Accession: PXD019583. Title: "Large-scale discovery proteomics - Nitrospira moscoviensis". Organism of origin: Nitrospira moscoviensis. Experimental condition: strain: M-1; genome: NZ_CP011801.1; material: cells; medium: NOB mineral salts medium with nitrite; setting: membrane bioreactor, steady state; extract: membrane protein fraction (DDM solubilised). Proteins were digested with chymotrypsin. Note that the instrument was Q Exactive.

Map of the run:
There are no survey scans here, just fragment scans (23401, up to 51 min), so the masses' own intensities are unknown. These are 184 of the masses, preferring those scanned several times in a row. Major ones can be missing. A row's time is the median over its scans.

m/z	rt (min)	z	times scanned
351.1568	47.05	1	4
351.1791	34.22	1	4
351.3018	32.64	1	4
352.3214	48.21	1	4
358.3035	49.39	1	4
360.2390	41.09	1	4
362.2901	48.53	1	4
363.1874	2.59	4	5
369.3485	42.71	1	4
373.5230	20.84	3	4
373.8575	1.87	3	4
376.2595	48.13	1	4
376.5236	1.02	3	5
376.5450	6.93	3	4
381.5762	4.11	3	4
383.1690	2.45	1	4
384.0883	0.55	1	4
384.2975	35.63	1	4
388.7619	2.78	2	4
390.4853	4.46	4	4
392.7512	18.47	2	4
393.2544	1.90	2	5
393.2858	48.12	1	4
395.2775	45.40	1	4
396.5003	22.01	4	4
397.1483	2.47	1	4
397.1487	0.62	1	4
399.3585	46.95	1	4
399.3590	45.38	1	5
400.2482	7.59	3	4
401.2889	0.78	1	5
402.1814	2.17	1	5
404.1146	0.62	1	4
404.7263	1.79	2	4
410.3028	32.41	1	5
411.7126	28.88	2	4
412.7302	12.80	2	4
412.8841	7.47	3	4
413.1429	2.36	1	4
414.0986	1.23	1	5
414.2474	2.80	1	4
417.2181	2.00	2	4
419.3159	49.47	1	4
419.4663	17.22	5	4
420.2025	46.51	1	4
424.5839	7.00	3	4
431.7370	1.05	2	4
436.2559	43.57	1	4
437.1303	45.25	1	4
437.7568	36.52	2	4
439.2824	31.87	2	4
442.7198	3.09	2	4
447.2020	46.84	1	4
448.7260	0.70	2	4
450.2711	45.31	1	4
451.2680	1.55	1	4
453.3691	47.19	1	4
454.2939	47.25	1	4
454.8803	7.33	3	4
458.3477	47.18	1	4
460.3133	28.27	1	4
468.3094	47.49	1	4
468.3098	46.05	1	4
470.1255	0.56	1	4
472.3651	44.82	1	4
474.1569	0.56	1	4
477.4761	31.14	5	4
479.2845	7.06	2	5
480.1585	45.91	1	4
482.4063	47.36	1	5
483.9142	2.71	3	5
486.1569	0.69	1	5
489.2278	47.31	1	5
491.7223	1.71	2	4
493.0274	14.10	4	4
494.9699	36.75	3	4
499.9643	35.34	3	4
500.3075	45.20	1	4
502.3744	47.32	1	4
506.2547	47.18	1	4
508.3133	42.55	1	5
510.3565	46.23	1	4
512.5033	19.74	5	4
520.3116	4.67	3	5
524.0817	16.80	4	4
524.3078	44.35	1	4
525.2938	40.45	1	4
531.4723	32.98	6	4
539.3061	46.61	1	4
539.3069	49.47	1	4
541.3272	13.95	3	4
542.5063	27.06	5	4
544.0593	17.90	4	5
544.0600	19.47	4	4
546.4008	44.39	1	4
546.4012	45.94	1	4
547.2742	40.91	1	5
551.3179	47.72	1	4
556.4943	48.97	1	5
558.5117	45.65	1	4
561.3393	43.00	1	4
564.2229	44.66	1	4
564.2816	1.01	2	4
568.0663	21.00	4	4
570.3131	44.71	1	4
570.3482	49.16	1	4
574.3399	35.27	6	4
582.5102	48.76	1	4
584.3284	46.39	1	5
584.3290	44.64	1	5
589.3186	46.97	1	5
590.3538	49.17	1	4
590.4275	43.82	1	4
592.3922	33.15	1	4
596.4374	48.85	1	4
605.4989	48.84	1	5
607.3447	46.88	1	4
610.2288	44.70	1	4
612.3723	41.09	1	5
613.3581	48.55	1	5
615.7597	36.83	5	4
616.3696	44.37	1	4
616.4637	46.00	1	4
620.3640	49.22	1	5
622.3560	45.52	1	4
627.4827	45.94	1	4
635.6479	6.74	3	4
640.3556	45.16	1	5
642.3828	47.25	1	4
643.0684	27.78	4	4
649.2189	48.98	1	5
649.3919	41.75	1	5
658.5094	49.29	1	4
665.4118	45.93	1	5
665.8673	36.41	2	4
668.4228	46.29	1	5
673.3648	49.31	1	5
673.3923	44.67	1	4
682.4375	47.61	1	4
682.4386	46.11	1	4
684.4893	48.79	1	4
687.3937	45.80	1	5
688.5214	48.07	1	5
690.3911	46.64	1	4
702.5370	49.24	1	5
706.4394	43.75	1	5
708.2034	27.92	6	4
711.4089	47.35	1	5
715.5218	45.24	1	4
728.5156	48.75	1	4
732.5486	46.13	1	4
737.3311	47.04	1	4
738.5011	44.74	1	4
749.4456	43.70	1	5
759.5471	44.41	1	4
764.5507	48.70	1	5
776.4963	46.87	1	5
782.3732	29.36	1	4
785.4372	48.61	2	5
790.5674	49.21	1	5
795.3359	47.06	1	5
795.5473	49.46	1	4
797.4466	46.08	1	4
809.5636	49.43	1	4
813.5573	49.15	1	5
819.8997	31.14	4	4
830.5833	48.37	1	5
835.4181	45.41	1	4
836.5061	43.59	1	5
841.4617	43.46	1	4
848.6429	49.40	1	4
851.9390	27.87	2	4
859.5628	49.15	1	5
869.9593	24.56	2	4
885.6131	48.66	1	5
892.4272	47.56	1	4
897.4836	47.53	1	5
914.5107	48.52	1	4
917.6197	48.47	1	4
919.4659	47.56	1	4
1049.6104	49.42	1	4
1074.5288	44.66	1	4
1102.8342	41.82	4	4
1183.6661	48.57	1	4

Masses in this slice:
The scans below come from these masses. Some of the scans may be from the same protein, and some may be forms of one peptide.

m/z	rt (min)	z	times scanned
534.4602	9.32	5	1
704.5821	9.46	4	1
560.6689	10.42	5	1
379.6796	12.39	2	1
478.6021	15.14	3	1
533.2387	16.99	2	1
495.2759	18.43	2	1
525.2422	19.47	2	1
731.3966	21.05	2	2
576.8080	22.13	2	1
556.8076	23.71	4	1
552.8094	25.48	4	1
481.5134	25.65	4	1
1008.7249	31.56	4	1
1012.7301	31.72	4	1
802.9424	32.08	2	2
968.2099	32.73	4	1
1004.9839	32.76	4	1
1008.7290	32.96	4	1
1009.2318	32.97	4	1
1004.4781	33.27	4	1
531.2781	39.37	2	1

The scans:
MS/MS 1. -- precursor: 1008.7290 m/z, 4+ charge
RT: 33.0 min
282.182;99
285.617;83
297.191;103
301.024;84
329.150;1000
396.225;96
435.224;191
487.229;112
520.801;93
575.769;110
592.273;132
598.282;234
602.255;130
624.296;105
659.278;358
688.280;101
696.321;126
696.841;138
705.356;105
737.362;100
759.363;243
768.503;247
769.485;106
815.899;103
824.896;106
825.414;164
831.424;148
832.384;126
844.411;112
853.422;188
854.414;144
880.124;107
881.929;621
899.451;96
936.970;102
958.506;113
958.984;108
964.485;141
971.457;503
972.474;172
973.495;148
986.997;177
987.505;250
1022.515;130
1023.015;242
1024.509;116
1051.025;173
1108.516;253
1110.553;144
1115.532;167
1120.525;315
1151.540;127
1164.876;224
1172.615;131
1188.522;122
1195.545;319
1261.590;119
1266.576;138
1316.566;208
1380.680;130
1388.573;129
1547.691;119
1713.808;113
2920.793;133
Ions assigned:
  329.150 y2 +FY
  487.229 b4
  659.278 b6 +GD
  971.457 b9 +LAQ
  1108.516 b10 +H
  1195.545 b11 +S
  598.282 b11++
  824.896 b16++
  853.422 b17++ +G
  881.929 b18++ +G
  986.997 b20++ +PI
  1022.515 b21++ +A
  1051.025 b22++ +G
  759.363 b15-H2O++
  815.899 b16-H2O++
  844.411 b17-H2O++
  282.182 internal PIA
  987.505 b20++ iso1
  1023.015 b21++ iso1
Match: RNSEGDLAQHSPVGSLGGPIAGAATN[Deamidated]GQDGSRDADMVIFY
Confidence: likely
From: Alginate export domain-containing protein (NITMOv2_4425, A0A0K2GIM6), if the peptide is right

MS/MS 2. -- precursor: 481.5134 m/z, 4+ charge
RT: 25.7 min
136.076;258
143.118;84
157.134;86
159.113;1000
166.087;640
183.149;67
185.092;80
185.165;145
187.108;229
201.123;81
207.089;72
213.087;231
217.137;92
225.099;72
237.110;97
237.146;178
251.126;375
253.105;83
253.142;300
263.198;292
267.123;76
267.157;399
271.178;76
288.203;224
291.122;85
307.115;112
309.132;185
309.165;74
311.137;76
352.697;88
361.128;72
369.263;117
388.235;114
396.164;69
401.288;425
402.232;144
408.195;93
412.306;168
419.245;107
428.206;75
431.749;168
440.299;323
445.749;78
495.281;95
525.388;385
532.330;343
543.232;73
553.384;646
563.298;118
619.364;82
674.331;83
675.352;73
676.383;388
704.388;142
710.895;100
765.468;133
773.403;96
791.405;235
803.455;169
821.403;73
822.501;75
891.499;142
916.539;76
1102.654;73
Ions assigned:
  166.087 y1 +F
  674.331 y6
  821.403 y7 +F
  187.108 b2 +SV
  445.749 b8++
  495.281 b9++ +V
  1102.654 b10 +I
  710.895 b13++ +FGN
  159.113 a2
  309.132 internal GNH
  396.164 internal GNHS
  136.076 imm. Y
Match: SVKAGRQYVIFGNHSLF
Confidence: very likely
From: Alginate export domain-containing protein (NITMOv2_4425, A0A0K2GIM6)

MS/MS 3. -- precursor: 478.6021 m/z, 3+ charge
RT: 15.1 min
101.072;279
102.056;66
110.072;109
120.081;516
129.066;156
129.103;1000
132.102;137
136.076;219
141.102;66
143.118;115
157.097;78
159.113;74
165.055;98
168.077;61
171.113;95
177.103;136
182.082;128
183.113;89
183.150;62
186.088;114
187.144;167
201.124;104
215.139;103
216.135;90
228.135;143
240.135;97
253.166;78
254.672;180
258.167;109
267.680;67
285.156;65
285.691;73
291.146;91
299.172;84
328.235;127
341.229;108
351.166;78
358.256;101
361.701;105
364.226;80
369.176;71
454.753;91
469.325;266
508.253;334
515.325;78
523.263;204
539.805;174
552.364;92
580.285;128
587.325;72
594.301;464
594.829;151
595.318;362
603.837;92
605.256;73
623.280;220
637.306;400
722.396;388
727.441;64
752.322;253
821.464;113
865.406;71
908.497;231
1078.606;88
Ions assigned:
  182.082 y1 +Y
  523.263 y4 +GRQ
  594.301 y5 +A
  722.396 y6 +K
  361.701 y6++
  821.464 y7 +V
  908.497 y8 +S
  454.753 y8++
  1078.606 y10 +GL
  539.805 y10++
  603.837 y11++ +Q
  129.066 b2 +AG
  228.135 b3 +V
  594.829 y11-H2O++
  595.318 b7-H2O
  101.072 a2
  285.156 internal GVQ
  299.172 internal QGL
  136.076 imm. Y
Match: AGVQGLSVKAGRQY
Confidence: near certain
From: Alginate export domain-containing protein (NITMOv2_4425, A0A0K2GIM6)

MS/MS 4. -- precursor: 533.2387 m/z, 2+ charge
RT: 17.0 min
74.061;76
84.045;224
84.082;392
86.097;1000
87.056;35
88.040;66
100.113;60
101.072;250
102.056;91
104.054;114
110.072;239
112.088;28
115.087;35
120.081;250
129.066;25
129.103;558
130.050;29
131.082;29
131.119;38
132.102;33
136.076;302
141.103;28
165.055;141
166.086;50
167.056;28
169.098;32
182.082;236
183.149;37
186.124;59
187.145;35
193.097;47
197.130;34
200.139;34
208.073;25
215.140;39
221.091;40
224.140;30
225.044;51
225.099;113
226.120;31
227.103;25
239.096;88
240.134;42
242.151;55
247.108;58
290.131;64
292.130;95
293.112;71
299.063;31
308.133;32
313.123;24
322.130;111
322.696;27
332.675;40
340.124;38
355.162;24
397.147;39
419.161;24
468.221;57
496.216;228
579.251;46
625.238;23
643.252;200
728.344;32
Ions assigned:
  182.082 y1 +Y
  225.099 b2 +SH
  340.124 b3 +D
  397.147 b4 +G
  496.216 b5 +V
  643.252 b6 +M[Oxidation]
  322.130 b6++
  292.130 y2-H2O
  293.112 y2-NH3
  579.251 b6-CH4SO
  625.238 b6-H2O
  313.123 b6-H2O++
  468.221 a5
  242.151 internal LQ
  419.161 internal DGVM[Oxidation]
  84.045 imm. Q-NH3
  86.097 imm. L/I
  88.040 imm. D
  101.072 imm. Q
  104.054 imm. M
  110.072 imm. H
  136.076 imm. Y
Match: SHDGVM[Oxidation]LQY
Confidence: near certain
From: Alginate export domain-containing protein (NITMOv2_4425, A0A0K2GIM6)

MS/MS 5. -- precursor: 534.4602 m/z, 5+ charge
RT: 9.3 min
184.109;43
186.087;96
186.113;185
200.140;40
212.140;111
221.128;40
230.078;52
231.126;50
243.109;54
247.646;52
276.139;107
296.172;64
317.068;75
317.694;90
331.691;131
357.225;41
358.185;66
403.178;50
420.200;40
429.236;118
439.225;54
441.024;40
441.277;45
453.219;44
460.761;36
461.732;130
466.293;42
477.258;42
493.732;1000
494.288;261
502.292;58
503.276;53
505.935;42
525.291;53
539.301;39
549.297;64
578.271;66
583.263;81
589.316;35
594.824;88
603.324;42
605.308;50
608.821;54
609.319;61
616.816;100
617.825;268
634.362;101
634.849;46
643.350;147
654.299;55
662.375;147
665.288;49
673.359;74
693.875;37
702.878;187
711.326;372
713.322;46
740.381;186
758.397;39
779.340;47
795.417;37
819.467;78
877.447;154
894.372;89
Ions assigned:
  539.301 y4
  740.381 y6 +SN
  877.447 y7 +H
  439.225 y7++
  503.276 y8++ +K
  589.316 y10++ +TA
  617.825 y11++ +G
  702.878 y13++ +GL
  795.417 y15++ +GQ
  358.185 b3 +SNR
  578.271 b5 +YG
  779.340 b7 +SN
  894.372 b8 +D
  608.821 y11-H2O++
  609.319 y11-NH3++
  693.875 y13-H2O++
  758.397 y14-NH3++
  243.109 internal NAG
Match: SNRYGSNDNAGQGLGTAKHSNQVRH
Confidence: near certain
From: Alginate export domain-containing protein (NITMOv2_4425, A0A0K2GIM6)

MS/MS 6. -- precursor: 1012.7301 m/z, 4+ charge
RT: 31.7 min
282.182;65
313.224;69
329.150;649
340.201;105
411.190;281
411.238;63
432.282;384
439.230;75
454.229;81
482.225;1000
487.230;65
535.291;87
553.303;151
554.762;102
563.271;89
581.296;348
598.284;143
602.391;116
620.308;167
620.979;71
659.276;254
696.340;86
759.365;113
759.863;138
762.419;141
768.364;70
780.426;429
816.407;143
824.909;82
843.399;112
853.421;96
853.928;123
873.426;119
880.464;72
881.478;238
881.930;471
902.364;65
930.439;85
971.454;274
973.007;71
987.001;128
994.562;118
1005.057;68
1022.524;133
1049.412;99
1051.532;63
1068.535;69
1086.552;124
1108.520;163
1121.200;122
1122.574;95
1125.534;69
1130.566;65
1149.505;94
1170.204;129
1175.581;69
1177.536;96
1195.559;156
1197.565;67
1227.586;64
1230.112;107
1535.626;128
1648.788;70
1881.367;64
Ions assigned:
  329.150 y2 +FY
  487.230 b4
  659.276 b6 +GD
  843.399 b8 +LA
  971.454 b9 +Q
  1108.520 b10 +H
  554.762 b10++
  1195.559 b11 +S
  598.284 b11++
  696.340 b13++ +PV
  768.364 b15++ +GS
  1648.788 b16 +L
  824.909 b16++
  853.421 b17++ +G
  881.930 b18++ +G
  987.001 b20++ +PI
  1022.524 b21++ +A
  1086.552 b23++ +GA
  1177.536 b11-H2O
  759.365 b15-H2O++
  759.863 b15-NH3++
  816.407 b16-NH3++
  873.426 b18-NH3++
  282.182 internal PIA
  853.928 b17++ iso1
Match: RNSEGDLAQHSPVGSLGGPIAGAATNGQDGSRDADM[Oxidation]VIFY isolated at M+1
Confidence: toss-up
Alternative assignments: RNSEGDLAQHSPVGSLGGPIAGAATN[Deamidated]GQDGSRDADM[Oxidation]VIFY (toss-up)
From: Alginate export domain-containing protein (NITMOv2_4425, A0A0K2GIM6)

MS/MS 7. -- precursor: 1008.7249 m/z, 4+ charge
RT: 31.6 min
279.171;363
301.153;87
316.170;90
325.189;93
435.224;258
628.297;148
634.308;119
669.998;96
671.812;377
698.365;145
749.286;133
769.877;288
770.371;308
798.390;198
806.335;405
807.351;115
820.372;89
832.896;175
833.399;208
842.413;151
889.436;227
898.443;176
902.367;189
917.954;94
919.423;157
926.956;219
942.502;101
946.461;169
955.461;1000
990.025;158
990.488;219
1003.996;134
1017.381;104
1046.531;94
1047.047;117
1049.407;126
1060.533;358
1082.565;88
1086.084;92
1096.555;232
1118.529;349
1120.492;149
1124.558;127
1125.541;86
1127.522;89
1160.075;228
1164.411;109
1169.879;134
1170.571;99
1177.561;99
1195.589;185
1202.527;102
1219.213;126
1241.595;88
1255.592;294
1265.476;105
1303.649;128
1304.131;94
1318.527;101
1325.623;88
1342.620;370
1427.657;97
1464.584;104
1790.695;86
Ions assigned:
  279.171 y2 +IF
  806.335 b7
  919.423 b8 +L
  1118.529 b10 +AQ
  1255.592 b11 +H
  628.297 b11++
  1342.620 b12 +S
  671.812 b12++
  769.877 b14++ +PV
  798.390 b15++ +G
  898.443 b17++ +SL
  926.956 b18++ +G
  955.461 b19++ +G
  1003.996 b20++ +P
  1060.533 b21++ +I
  1124.558 b23++ +AG
  1160.075 b24++ +A
  1195.589 b25++ +A
  1303.649 b27++ +TN[Deamidated]
  1169.879 b36+++
  832.896 b16-H2O++
  833.399 b16-NH3++
  889.436 b17-H2O++
  917.954 b18-H2O++
  946.461 b19-H2O++
  301.153 internal GAAT
  325.189 internal LGGP
  770.371 b14++ iso1
Match: FRNSEGDLAQHSPVGSLGGPIAGAATN[Deamidated]GQDGSRDADM[Oxidation]VIF
Confidence: very likely
From: Alginate export domain-containing protein (NITMOv2_4425, A0A0K2GIM6)

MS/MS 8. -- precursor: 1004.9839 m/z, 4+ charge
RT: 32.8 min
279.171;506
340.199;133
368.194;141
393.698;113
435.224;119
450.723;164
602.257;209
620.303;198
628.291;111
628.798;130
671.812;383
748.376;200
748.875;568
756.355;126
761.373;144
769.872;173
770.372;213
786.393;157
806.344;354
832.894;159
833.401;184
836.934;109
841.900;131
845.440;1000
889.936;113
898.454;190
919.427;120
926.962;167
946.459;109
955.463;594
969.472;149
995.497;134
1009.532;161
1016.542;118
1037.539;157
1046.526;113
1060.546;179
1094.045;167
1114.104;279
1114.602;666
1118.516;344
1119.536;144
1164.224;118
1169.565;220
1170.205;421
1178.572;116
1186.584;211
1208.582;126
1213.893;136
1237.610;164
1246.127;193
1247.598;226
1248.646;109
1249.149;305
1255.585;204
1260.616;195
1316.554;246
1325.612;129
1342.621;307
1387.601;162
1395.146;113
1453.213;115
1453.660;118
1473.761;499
Ions assigned:
  279.171 y2 +IF
  806.344 b7
  919.427 b8 +L
  1118.516 b10 +AQ
  1255.585 b11 +H
  628.291 b11++
  1342.621 b12 +S
  671.812 b12++
  769.872 b14++ +PV
  841.900 b16++ +GS
  898.454 b17++ +L
  926.962 b18++ +G
  955.463 b19++ +G
  1060.546 b21++ +PI
  1246.127 b26++
  1453.213 b30++
  1169.565 b36+++
  1325.612 b12-NH3
  761.373 b14-NH3++
  832.894 b16-H2O++
  833.401 b16-NH3++
  889.936 b17-NH3++
  946.459 b19-H2O++
  1186.584 b25-H2O++
  1237.610 b26-NH3++
  628.798 b11++ iso1
  770.372 b14++ iso1
Match: FRNSEGDLAQHSPVGSLGGPIAGAATNGQDGSRDADMVIF isolated at M+2
Confidence: likely
Alternative assignments: FRNSEGDLAQHSPVGSLGGPIAGAATN[Deamidated]GQDGSRDADMVIF isolated at M+1 (long shot)
From: Alginate export domain-containing protein (NITMOv2_4425, A0A0K2GIM6)

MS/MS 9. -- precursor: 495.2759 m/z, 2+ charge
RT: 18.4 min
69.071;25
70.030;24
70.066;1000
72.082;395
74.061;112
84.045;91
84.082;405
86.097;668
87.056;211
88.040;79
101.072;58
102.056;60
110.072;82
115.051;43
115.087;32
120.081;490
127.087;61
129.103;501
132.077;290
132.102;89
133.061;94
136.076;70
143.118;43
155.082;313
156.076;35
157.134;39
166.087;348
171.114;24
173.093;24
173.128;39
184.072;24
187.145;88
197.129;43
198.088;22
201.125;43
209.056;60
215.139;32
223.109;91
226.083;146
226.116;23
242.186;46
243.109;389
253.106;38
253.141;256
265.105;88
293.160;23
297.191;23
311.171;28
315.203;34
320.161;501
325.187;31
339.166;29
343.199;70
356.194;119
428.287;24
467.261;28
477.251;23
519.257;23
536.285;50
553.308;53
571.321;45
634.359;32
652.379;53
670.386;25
Ions assigned:
  166.087 y1 +F
  223.109 y2 +G
  320.161 y3 +P
  634.359 y6 +KSV
  243.109 b2 +NQ
  356.194 b3 +I
  571.321 b5 +KS
  670.386 b6 +V
  226.083 b2-NH3
  339.166 b3-NH3
  467.261 b4-NH3
  553.308 b5-H2O
  652.379 b6-H2O
  87.056 a1
  127.087 internal PG-CO
  155.082 internal PG
  197.129 internal VP
  242.186 internal IK
  297.191 internal KSV-H2O
  315.203 internal KSV
  428.287 internal IKSV
  70.066 imm. P
  72.082 imm. V
  84.045 imm. Q-NH3
  84.082 imm. K-NH3
  86.097 imm. L/I
  101.072 imm. Q
  120.081 imm. F
Match: NQIKSVPGF
Confidence: near certain
From: Alginate export domain-containing protein (NITMOv2_4425, A0A0K2GIM6)

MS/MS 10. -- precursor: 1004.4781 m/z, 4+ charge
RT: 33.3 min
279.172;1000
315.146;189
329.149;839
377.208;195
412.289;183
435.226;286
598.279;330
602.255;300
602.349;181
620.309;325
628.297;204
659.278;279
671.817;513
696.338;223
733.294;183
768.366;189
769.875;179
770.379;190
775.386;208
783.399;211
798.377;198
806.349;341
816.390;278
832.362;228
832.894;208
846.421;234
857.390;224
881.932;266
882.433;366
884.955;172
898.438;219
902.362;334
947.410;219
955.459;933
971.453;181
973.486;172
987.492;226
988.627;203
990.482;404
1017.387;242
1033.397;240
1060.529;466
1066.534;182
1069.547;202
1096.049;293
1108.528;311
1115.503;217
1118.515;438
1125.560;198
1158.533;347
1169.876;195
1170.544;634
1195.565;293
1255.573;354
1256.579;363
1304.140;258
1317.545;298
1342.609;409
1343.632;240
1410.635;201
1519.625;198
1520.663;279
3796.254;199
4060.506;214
Compared with scan 7, this peptide measures about 16.99 Da lighter. Recurring here: scan 7's b12, b12++, b14++, b15++, b17++, b19++, b21++ and y2.
Ions assigned:
  279.172 y2 +IF
  1410.635 y13
  806.349 b7
  990.482 b9 +LA
  1118.515 b10 +Q
  1255.573 b11 +H
  628.297 b11++
  1342.609 b12 +S
  671.817 b12++
  769.875 b14++ +PV
  798.377 b15++ +G
  898.438 b17++ +SL
  955.459 b19++ +GG
  1060.529 b21++ +PI
  1096.049 b22++ +A
  1158.533 y24-NH3++
  832.894 b16-H2O++
  770.379 b14++ iso1
  1256.579 b11 iso1
Match: FRNSEGDLAQHSPVGSLGGPIAGAATNGQDGSRDADMVIF
Confidence: very likely
From: Alginate export domain-containing protein (NITMOv2_4425, A0A0K2GIM6)

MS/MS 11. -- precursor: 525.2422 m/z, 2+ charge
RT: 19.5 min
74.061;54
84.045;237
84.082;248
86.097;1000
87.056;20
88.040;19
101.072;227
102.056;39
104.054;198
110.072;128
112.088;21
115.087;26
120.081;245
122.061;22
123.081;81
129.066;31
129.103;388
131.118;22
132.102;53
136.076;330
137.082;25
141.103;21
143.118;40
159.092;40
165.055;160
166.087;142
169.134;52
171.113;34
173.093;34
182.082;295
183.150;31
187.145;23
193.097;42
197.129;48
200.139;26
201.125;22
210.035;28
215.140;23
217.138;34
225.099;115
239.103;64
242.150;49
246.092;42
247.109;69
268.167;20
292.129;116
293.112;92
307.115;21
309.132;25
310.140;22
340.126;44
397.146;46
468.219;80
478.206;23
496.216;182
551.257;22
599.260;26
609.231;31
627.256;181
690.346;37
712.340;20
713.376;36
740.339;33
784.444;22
Against scan 4, the neutral mass is about 15.99 Da lighter. The peaks in common include that scan's b2, b3, b4, b5 and y1. Moved by the same mass: scan 4's b6 to 627.256.
Ions assigned:
  182.082 y1 +Y
  310.140 y2 +Q
  225.099 b2 +SH
  340.126 b3 +D
  397.146 b4 +G
  496.216 b5 +V
  627.256 b6 +M
  740.339 b7 +L
  292.129 y2-H2O
  293.112 y2-NH3
  478.206 b5-H2O
  468.219 a5
  599.260 a6
  242.150 internal LQ
  84.045 imm. Q-NH3
  86.097 imm. L/I
  88.040 imm. D
  101.072 imm. Q
  104.054 imm. M
  110.072 imm. H
  136.076 imm. Y
Match: SHDGVMLQY
Confidence: near certain
From: Alginate export domain-containing protein (NITMOv2_4425, A0A0K2GIM6)

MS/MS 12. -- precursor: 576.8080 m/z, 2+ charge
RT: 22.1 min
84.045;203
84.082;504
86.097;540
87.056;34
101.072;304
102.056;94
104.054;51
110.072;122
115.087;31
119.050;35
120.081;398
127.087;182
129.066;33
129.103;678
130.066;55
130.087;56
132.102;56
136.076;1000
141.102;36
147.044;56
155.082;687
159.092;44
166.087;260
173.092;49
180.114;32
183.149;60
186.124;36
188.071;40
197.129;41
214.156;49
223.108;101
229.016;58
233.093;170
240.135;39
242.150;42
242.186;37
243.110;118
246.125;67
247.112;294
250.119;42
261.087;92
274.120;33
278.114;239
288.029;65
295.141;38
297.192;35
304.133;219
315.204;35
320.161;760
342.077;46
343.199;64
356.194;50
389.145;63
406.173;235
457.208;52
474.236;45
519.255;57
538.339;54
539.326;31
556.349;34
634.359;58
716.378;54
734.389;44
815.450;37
Against scan 9, this peptide measures about 163.06 Da heavier. Shared peaks include that scan's y1, y2, y3 and y6. Shifted by that mass: that scan's b2 to 406.173 (b3 here), b3 to 519.255 (b4 here), b5 to 734.389 (b6 here).
Ions assigned:
  166.087 y1 +F
  223.108 y2 +G
  320.161 y3 +P
  634.359 y6 +KSV
  278.114 b2 +YN
  406.173 b3 +Q
  519.255 b4 +I
  734.389 b6 +KS
  261.087 b2-NH3
  389.145 b3-NH3
  716.378 b6-H2O
  815.450 b7-H2O
  250.119 a2
  127.087 internal PG-CO
  155.082 internal PG
  197.129 internal VP
  214.156 internal QI-CO
  242.150 internal QI
  242.186 internal IK
  243.110 internal NQ
  297.192 internal KSV-H2O
  315.204 internal KSV
  356.194 internal NQI
  84.045 imm. Q-NH3
  84.082 imm. K-NH3
  86.097 imm. L/I
  87.056 imm. N
  101.072 imm. Q
  120.081 imm. F
  136.076 imm. Y
Match: YNQIKSVPGF
Confidence: near certain
From: Alginate export domain-containing protein (NITMOv2_4425, A0A0K2GIM6)

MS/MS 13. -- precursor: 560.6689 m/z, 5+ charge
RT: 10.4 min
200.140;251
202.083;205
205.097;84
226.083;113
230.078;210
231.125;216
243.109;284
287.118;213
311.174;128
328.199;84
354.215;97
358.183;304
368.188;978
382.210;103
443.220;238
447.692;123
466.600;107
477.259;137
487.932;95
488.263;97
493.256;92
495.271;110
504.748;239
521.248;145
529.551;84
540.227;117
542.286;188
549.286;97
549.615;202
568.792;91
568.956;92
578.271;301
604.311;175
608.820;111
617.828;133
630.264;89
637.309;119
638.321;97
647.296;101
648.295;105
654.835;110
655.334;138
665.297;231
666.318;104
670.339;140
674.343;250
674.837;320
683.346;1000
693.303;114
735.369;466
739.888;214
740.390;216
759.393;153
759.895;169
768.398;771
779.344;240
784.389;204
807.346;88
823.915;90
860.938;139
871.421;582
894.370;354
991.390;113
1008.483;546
Relative to scan 5, the neutral mass is about 131.04 Da heavier. Shared peaks include scan 5's b3, b5, b7 and b8. Shifted by that mass, divided by the ion's charge: scan 5's y6 to 871.421 (y7 here), y7 to 1008.483 (y8 here), y7++ to 504.748 (y8++ here), y8++ to 568.792 (y9++ here), y10++ to 654.835 (y11++ here).
Ions assigned:
  287.118 y2 +HM
  443.220 y3 +R
  542.286 y4 +V
  784.389 y6 +NQ
  871.421 y7 +S
  1008.483 y8 +H
  504.748 y8++
  568.792 y9++ +K
  604.311 y10++ +A
  654.835 y11++ +T
  683.346 y12++ +G
  739.888 y13++ +L
  768.398 y14++ +G
  860.938 y16++ +GQ
  202.083 b2 +SN
  358.183 b3 +R
  521.248 b4 +Y
  578.271 b5 +G
  665.297 b6 +S
  779.344 b7 +N
  894.370 b8 +D
  447.692 b8++
  540.227 b10++ +NA
  674.343 y12-H2O++
  674.837 y12-NH3++
  759.393 y14-H2O++
  823.915 y15-NH3++
  647.296 b6-H2O
  991.390 b9-NH3
  493.256 a4
  637.309 a6
  200.140 internal AK
  230.078 internal ND
  243.109 internal NQ
  655.334 y11++ iso1
  740.390 y13++ iso1
  759.895 y14-H2O++ iso1
Match: SNRYGSNDNAGQGLGTAKHSNQVRHM
Confidence: near certain
From: Alginate export domain-containing protein (NITMOv2_4425, A0A0K2GIM6)

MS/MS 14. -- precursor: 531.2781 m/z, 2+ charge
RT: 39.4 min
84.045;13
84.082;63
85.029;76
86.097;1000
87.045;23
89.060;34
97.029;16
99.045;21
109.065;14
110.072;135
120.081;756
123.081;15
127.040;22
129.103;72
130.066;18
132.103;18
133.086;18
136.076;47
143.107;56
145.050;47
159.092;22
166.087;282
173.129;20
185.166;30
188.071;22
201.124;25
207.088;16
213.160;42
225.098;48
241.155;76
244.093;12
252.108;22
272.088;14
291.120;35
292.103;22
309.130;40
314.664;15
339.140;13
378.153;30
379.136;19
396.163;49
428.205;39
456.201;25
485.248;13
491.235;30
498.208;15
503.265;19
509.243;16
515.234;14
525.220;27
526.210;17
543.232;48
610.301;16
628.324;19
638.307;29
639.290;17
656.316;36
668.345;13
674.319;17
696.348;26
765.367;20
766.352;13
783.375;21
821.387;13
Against scan 2, the neutral mass is about 861.48 Da lighter. Shared peaks include that scan's y1, y6 and y7.
Ions assigned:
  166.087 y1 +F
  503.265 y4 +HSL
  674.319 y6 +GN
  821.387 y7 +F
  241.155 b2 +[Formyl]-VI
  696.348 b6
  783.375 b7 +S
  485.248 y4-H2O
  656.316 y6-H2O
  765.367 b7-H2O
  766.352 b7-NH3
  213.160 a2
  173.129 internal SL-CO
  201.124 internal SL
  207.088 internal HS-H2O
  225.098 internal HS
  252.108 internal NH
  309.130 internal GNH
  339.140 internal NHS
  396.163 internal GNHS
  456.201 internal FGNH
  86.097 imm. L/I
  110.072 imm. H
  120.081 imm. F
Match: [Formyl]-VIFGNHSLF
Confidence: very likely
From: Alginate export domain-containing protein (NITMOv2_4425, A0A0K2GIM6)

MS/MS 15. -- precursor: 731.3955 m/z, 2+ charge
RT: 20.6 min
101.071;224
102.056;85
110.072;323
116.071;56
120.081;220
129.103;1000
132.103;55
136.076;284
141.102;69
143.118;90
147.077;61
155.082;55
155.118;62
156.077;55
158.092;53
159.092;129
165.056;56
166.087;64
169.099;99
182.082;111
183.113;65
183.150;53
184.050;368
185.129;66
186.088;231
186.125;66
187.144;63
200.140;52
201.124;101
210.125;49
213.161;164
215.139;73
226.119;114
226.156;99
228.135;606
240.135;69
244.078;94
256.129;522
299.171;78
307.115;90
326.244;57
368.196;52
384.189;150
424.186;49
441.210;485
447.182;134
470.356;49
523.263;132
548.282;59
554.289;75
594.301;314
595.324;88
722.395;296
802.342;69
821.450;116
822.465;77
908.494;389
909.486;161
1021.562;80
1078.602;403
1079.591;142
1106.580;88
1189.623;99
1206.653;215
Compared with scan 3, this peptide measures about 27.99 Da heavier. The peaks in common include scan 3's y1, y4, y5, y6, y8 and y10. Moved by the same mass: that scan's b3 to 256.129.
Ions assigned:
  182.082 y1 +Y
  523.263 y4 +GRQ
  594.301 y5 +A
  722.395 y6 +K
  908.494 y8 +SV
  1078.602 y10 +GL
  1206.653 y11 +Q
  256.129 b3 +[Formyl]-AGV
  384.189 b4 +Q
  441.210 b5 +G
  554.289 b6 +L
  1189.623 y11-NH3
  595.324 y11-NH3++
  424.186 b5-NH3
  228.135 a3
  158.092 internal QG-CO
  183.113 internal LS-H2O
  186.088 internal QG
  200.140 internal KA
  201.124 internal LS
  299.171 internal QGL
  101.071 imm. Q
  136.076 imm. Y
Match: [Formyl]-AGVQGLSVKAGRQY
Confidence: very likely
From: Alginate export domain-containing protein (NITMOv2_4425, A0A0K2GIM6)

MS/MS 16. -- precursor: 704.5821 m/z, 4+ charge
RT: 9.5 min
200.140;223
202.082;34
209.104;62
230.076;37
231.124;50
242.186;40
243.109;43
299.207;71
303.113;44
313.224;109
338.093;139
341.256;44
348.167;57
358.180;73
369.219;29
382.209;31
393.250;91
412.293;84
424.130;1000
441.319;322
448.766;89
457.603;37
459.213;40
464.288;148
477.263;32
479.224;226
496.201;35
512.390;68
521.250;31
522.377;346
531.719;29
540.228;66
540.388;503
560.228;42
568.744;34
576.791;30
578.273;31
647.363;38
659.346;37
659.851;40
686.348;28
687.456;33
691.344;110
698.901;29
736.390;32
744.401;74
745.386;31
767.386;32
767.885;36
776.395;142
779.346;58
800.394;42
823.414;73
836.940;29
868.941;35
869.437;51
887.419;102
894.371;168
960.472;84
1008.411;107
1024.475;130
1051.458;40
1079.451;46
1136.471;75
Relative to scan 13, this peptide measures about 15.99 Da heavier. Recurring here: that scan's b2, b3, b4, b5, b7, b8 and b10++. Shifted by that mass: that scan's y2 to 303.113, y3 to 459.213, y6 to 800.394, y7 to 887.419, y8 to 1024.475.
Ions assigned:
  303.113 y2 +HM[Oxidation]
  459.213 y3 +R
  686.348 y5 +QV
  800.394 y6 +N
  887.419 y7 +S
  1024.475 y8 +H
  576.791 y9++ +K
  691.344 y12++ +GTA
  776.395 y14++ +GL
  868.941 y16++ +GQ
  202.082 b2 +SN
  358.180 b3 +R
  521.250 b4 +Y
  578.273 b5 +G
  779.346 b7 +SN
  894.371 b8 +D
  1008.411 b9 +N
  1079.451 b10 +A
  540.228 b10++
  1136.471 b11 +G
  568.744 b11++
  736.390 y6-CH4SO
  823.414 y7-CH4SO
  960.472 y8-CH4SO
  659.346 y12-CH4SO++
  744.401 y14-CH4SO++
  767.386 y14-H2O++
  767.885 y14-NH3++
  836.940 y16-CH4SO++
  496.201 b9-NH3++
  531.719 b10-NH3++
  560.228 b11-NH3++
  1051.458 a10
  243.109 internal NAG
  659.851 y12-CH4SO++ iso1
  869.437 y16++ iso1
Match: SNRYGSNDNAGQGLGTAKHSNQVRHM[Oxidation]
Confidence: near certain
From: Alginate export domain-containing protein (NITMOv2_4425, A0A0K2GIM6)

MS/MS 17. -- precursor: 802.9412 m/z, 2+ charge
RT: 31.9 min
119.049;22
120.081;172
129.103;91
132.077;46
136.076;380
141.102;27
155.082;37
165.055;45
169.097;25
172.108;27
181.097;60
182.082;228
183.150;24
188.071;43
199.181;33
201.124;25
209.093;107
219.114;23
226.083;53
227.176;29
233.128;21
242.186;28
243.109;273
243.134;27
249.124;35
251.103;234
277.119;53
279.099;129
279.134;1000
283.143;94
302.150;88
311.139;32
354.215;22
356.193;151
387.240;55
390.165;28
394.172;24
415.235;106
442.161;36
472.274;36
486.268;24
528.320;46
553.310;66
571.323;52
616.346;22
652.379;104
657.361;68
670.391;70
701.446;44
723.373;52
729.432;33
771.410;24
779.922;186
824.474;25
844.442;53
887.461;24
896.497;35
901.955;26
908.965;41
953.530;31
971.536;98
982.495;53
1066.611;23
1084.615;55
Compared with scan 9, this peptide measures about 615.33 Da heavier. Recurring here: scan 9's b2, b3, b5 and b6.
Ions assigned:
  182.082 y1 +Y
  279.134 y2 +P
  243.109 b2 +NQ
  356.193 b3 +I
  571.323 b5 +KS
  670.391 b6 +V
  824.474 b8 +PG
  971.536 b9 +F
  486.268 b9++
  1084.615 b10 +L
  390.165 y3-H2O
  616.346 y5-H2O
  226.083 b2-NH3
  553.310 b5-H2O
  652.379 b6-H2O
  953.530 b9-H2O
  1066.611 b10-H2O
  155.082 internal PG
  199.181 internal LI-CO
  227.176 internal LI
  242.186 internal IK
  243.134 internal IE
  302.150 internal PGF
  415.235 internal PGFL
  528.320 internal PGFLI
  657.361 internal PGFLIE
  120.081 imm. F
  136.076 imm. Y
Match: NQIKSVPGFLIEPY
Confidence: near certain
From: Alginate export domain-containing protein (NITMOv2_4425, A0A0K2GIM6)

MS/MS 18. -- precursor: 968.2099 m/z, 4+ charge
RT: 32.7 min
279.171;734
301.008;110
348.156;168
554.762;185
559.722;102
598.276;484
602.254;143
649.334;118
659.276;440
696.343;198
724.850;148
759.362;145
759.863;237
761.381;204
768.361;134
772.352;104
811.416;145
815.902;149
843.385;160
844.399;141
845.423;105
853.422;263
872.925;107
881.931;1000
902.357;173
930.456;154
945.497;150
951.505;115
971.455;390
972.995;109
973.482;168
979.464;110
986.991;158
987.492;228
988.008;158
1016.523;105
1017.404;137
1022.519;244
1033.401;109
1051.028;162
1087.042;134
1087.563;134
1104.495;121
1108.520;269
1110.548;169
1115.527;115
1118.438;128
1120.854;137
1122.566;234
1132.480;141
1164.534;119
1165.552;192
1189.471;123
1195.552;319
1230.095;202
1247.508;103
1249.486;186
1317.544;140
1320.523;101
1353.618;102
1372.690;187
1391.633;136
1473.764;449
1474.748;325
Ions assigned:
  279.171 y2 +IF
  1353.618 y12
  659.276 b6
  772.352 b7 +L
  843.385 b8 +A
  971.455 b9 +Q
  1108.520 b10 +H
  554.762 b10++
  1195.552 b11 +S
  598.276 b11++
  696.343 b13++ +PV
  724.850 b14++ +G
  768.361 b15++ +S
  853.422 b17++ +LG
  881.931 b18++ +G
  930.456 b19++ +P
  986.991 b20++ +I
  1022.519 b21++ +A
  1051.028 b22++ +G
  1230.095 b26++
  1120.854 b35+++
  1164.534 b36+++ +M
  759.362 b15-H2O++
  759.863 b15-NH3++
  815.902 b16-H2O++
  844.399 b17-H2O++
  872.925 b18-H2O++
  987.492 b20++ iso1
Match: RNSEGDLAQHSPVGSLGGPIAGAATN[Deamidated]GQDGSRDADMVIF isolated at M+1
Confidence: very likely
From: Alginate export domain-containing protein (NITMOv2_4425, A0A0K2GIM6)

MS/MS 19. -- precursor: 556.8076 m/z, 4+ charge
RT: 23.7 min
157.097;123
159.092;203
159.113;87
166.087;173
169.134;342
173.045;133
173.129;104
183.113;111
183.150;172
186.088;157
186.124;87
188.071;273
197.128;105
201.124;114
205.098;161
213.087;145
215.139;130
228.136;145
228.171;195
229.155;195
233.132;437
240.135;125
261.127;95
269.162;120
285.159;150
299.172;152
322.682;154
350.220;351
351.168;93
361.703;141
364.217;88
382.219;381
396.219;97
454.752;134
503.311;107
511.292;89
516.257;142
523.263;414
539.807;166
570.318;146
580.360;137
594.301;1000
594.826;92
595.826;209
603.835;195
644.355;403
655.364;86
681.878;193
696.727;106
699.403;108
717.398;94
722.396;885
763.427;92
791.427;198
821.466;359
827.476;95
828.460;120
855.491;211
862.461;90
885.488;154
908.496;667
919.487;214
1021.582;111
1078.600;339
Against scan 3, this peptide measures about 790.42 Da heavier. Recurring here: that scan's y6, y6++, y7, y8, y8++, y10, y10++ and y11++. Moved by the same mass: scan 3's b2 to 919.487 (b8 here).
Ions assigned:
  523.263 y4
  594.301 y5 +A
  722.396 y6 +K
  361.703 y6++
  821.466 y7 +V
  908.496 y8 +S
  454.752 y8++
  1021.582 y9 +L
  511.292 y9++
  1078.600 y10 +G
  539.807 y10++
  603.835 y11++ +Q
  681.878 y13++ +GV
  717.398 y14++ +A
  655.364 y18+++
  261.127 b2 +M[Oxidation]L
  644.355 b5 +IRN
  322.682 b5++
  791.427 b6 +F
  396.219 b6++
  862.461 b7 +A
  919.487 b8 +G
  594.826 y11-H2O++
  197.128 b2-CH4SO
  580.360 b5-CH4SO
  855.491 b8-CH4SO
  233.132 a2
  763.427 a6
  157.097 internal GV
  173.129 internal LS-CO
  183.113 internal LS-H2O
  186.088 internal QG
  201.124 internal LS
  228.136 internal VQ
  228.171 internal VK
  285.159 internal GVQ
  299.172 internal QGL
Match: M[Oxidation]LIRNFAGVQGLSVKAGRQY
Confidence: near certain
From: Alginate export domain-containing protein (NITMOv2_4425, A0A0K2GIM6)

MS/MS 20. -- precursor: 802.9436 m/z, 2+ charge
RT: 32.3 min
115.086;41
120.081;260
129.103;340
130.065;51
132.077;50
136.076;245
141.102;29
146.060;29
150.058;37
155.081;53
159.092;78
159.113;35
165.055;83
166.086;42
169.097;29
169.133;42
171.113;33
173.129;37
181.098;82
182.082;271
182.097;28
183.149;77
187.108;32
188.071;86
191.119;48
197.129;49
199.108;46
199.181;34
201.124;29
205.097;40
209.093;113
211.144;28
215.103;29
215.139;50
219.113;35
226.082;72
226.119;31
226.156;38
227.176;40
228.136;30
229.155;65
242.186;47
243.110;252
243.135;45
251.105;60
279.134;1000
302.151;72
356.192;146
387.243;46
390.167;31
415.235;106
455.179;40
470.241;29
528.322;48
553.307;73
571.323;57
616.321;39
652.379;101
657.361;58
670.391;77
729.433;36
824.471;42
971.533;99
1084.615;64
The same precursor as scan 17 and at about the same time. Recurring here: that scan's b3, b5, b6, b8, b9, b10, y1 and y2.
Ions assigned:
  182.082 y1 +Y
  279.134 y2 +P
  243.110 b2 +NQ
  356.192 b3 +I
  571.323 b5 +KS
  670.391 b6 +V
  824.471 b8 +PG
  971.533 b9 +F
  1084.615 b10 +L
  390.167 y3-H2O
  226.082 b2-NH3
  553.307 b5-H2O
  652.379 b6-H2O
  155.081 internal PG
  159.113 internal SV-CO
  169.097 internal SV-H2O
  169.133 internal VP-CO
  187.108 internal SV
  197.129 internal VP
  199.181 internal LI-CO
  205.097 internal GF
  215.139 internal IE-CO
  227.176 internal LI
  242.186 internal IK
  243.135 internal IE
  302.151 internal PGF
  415.235 internal PGFL
  528.322 internal PGFLI
  657.361 internal PGFLIE
  120.081 imm. F
  136.076 imm. Y
Match: NQIKSVPGFLIEPY
Confidence: near certain
From: Alginate export domain-containing protein (NITMOv2_4425, A0A0K2GIM6)

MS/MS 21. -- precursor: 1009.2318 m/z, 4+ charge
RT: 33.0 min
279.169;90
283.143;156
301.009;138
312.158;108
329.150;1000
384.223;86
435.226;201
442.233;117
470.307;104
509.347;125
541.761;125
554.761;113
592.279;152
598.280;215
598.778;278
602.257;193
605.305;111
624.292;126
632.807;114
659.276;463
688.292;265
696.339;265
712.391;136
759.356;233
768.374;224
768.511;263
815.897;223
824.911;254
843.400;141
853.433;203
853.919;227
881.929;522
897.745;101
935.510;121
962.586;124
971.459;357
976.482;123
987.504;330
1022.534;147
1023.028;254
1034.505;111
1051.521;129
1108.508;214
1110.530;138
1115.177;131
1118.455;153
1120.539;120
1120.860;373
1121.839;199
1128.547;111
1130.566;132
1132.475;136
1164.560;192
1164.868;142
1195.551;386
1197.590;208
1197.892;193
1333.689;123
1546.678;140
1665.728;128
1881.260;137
Ions assigned:
  329.150 y2 +FY
  442.233 y3 +I
  659.276 b6
  843.400 b8 +LA
  971.459 b9 +Q
  1108.508 b10 +H
  554.761 b10++
  1195.551 b11 +S
  598.280 b11++
  696.339 b13++ +PV
  768.374 b15++ +GS
  824.911 b16++ +L
  881.929 b18++ +GG
  1120.860 b35+++
  759.356 b15-H2O++
  815.897 b16-H2O++
  598.778 b11++ iso1
Match: RNSEGDLAQHSPVGSLGGPIAGAATN[Deamidated]GQDGSRDADMVIFY isolated at M+2
Confidence: likely
Alternative assignments: RNSEGDLAQHSPVGSLGGPIAGAATNGQDGSRDADMVIFY isolated at M+3 (long shot)
From: Alginate export domain-containing protein (NITMOv2_4425, A0A0K2GIM6)

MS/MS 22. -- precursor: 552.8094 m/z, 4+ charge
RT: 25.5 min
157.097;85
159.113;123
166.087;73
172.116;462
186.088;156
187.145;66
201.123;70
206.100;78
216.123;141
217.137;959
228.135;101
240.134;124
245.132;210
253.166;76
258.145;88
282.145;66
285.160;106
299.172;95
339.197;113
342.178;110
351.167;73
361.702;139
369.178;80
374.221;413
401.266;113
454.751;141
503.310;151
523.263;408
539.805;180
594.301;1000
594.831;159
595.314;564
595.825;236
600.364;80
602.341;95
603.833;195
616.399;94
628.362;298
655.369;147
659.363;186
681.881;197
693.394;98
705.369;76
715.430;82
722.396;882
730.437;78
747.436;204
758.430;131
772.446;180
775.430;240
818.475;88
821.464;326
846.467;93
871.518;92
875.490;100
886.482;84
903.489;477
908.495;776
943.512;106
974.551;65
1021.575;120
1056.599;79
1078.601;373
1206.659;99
Compared with scan 19, the neutral mass is about 15.99 Da lighter. Recurring here: scan 19's y8, y8++, y9, y10, y10++, y11++, y13++ and y18+++. Shifted by that mass: scan 19's b2 to 245.132, b5 to 628.362, b6 to 775.430, b7 to 846.467, b8 to 903.489.
Ions assigned:
  523.263 y4
  594.301 y5 +A
  722.396 y6 +K
  361.702 y6++
  821.464 y7 +V
  908.495 y8 +S
  454.751 y8++
  1021.575 y9 +L
  1078.601 y10 +G
  539.805 y10++
  1206.659 y11 +Q
  603.833 y11++
  681.881 y13++ +GV
  655.369 y18+++
  245.132 b2 +ML
  628.362 b5 +IRN
  775.430 b6 +F
  846.467 b7 +A
  903.489 b8 +G
  705.369 y6-NH3
  594.831 y11-H2O++
  217.137 a2
  600.364 a5
  747.436 a6
  818.475 a7
  875.490 a8
  157.097 internal GV
  186.088 internal QG
  201.123 internal LS
  228.135 internal VQ
  240.134 internal GLS-H2O
  258.145 internal GLS
  299.172 internal QGL
  342.178 internal GVQG
Match: MLIRNFAGVQGLSVKAGRQY
Confidence: near certain
From: Alginate export domain-containing protein (NITMOv2_4425, A0A0K2GIM6)

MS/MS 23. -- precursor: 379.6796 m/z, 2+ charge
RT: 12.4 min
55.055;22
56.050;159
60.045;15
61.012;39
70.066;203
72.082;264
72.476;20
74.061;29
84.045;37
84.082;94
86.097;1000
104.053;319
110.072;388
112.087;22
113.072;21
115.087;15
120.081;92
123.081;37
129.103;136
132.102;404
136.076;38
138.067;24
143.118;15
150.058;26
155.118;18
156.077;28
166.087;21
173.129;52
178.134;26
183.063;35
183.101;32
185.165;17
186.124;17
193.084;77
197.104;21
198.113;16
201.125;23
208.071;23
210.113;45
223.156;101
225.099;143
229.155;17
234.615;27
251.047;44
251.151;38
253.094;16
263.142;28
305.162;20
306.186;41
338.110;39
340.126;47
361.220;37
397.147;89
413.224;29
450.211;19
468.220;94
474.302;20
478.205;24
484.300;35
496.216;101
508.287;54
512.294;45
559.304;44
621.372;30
Against scan 11, the neutral mass is about 291.13 Da lighter. Recurring here: that scan's b2, b3, b4 and b5.
Ions assigned:
  132.102 y1 +L
  263.142 y2 +M
  225.099 b2 +SH
  340.126 b3 +D
  397.147 b4 +G
  496.216 b5 +V
  478.205 b5-H2O
  60.045 a1
  197.104 a2
  468.220 a5
  253.094 internal HD
  72.082 imm. V
  86.097 imm. L/I
  104.053 imm. M
  110.072 imm. H
Match: SHDGVML
Confidence: likely
From: Alginate export domain-containing protein (NITMOv2_4425, A0A0K2GIM6), if the peptide is right

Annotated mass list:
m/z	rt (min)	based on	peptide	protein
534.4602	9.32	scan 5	SNRYGSNDNAGQGLGTAKHSNQVRH	Alginate export domain-containing protein (A0A0K2GIM6)
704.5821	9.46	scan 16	SNRYGSNDNAGQGLGTAKHSNQVRHM[Oxidation]	Alginate export domain-containing protein (A0A0K2GIM6)
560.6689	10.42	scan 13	SNRYGSNDNAGQGLGTAKHSNQVRHM	Alginate export domain-containing protein (A0A0K2GIM6)
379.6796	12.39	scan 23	SHDGVML (uncertain)	Alginate export domain-containing protein (A0A0K2GIM6), if the peptide is right
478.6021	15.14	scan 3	AGVQGLSVKAGRQY	Alginate export domain-containing protein (A0A0K2GIM6)
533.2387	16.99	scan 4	SHDGVM[Oxidation]LQY	Alginate export domain-containing protein (A0A0K2GIM6)
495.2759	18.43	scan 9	NQIKSVPGF	Alginate export domain-containing protein (A0A0K2GIM6)
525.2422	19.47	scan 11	SHDGVMLQY	Alginate export domain-containing protein (A0A0K2GIM6)
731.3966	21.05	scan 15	[Formyl]-AGVQGLSVKAGRQY	Alginate export domain-containing protein (A0A0K2GIM6)
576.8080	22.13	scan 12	YNQIKSVPGF	Alginate export domain-containing protein (A0A0K2GIM6)
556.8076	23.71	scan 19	M[Oxidation]LIRNFAGVQGLSVKAGRQY	Alginate export domain-containing protein (A0A0K2GIM6)
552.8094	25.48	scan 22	MLIRNFAGVQGLSVKAGRQY	Alginate export domain-containing protein (A0A0K2GIM6)
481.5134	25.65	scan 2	SVKAGRQYVIFGNHSLF	Alginate export domain-containing protein (A0A0K2GIM6)
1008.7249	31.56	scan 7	FRNSEGDLAQHSPVGSLGGPIAGAATN[Deamidated]GQDGSRDADM[Oxidation]VIF	Alginate export domain-containing protein (A0A0K2GIM6)
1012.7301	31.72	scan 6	RNSEGDLAQHSPVGSLGGPIAGAATNGQDGSRDADM[Oxidation]VIFY isolated at M+1 (uncertain)	Alginate export domain-containing protein (A0A0K2GIM6)
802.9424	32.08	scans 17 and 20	NQIKSVPGFLIEPY	Alginate export domain-containing protein (A0A0K2GIM6)
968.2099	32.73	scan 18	RNSEGDLAQHSPVGSLGGPIAGAATN[Deamidated]GQDGSRDADMVIF isolated at M+1	Alginate export domain-containing protein (A0A0K2GIM6)
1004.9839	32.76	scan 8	FRNSEGDLAQHSPVGSLGGPIAGAATNGQDGSRDADMVIF isolated at M+2 (uncertain)	Alginate export domain-containing protein (A0A0K2GIM6)
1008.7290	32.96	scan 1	RNSEGDLAQHSPVGSLGGPIAGAATN[Deamidated]GQDGSRDADMVIFY (uncertain)	Alginate export domain-containing protein (A0A0K2GIM6), if the peptide is right
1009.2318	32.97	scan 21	RNSEGDLAQHSPVGSLGGPIAGAATN[Deamidated]GQDGSRDADMVIFY isolated at M+2 (uncertain)	Alginate export domain-containing protein (A0A0K2GIM6)
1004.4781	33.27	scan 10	FRNSEGDLAQHSPVGSLGGPIAGAATNGQDGSRDADMVIF	Alginate export domain-containing protein (A0A0K2GIM6)
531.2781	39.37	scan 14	[Formyl]-VIFGNHSLF	Alginate export domain-containing protein (A0A0K2GIM6)

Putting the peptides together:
- Scans 2, 3, 4, 5, 6, 7, 8, 9, 10, 11, 12, 13, 14, 15, 16, 17, 18, 19, 20, 21 and 22: 13 peptides of Alginate export domain-containing protein (NITMOv2_4425, A0A0K2GIM6). These scans cover residues 202-230, 241-249, 261-315 and 320-345 of its 568 residues. Scans 1 and 23 may belong here too.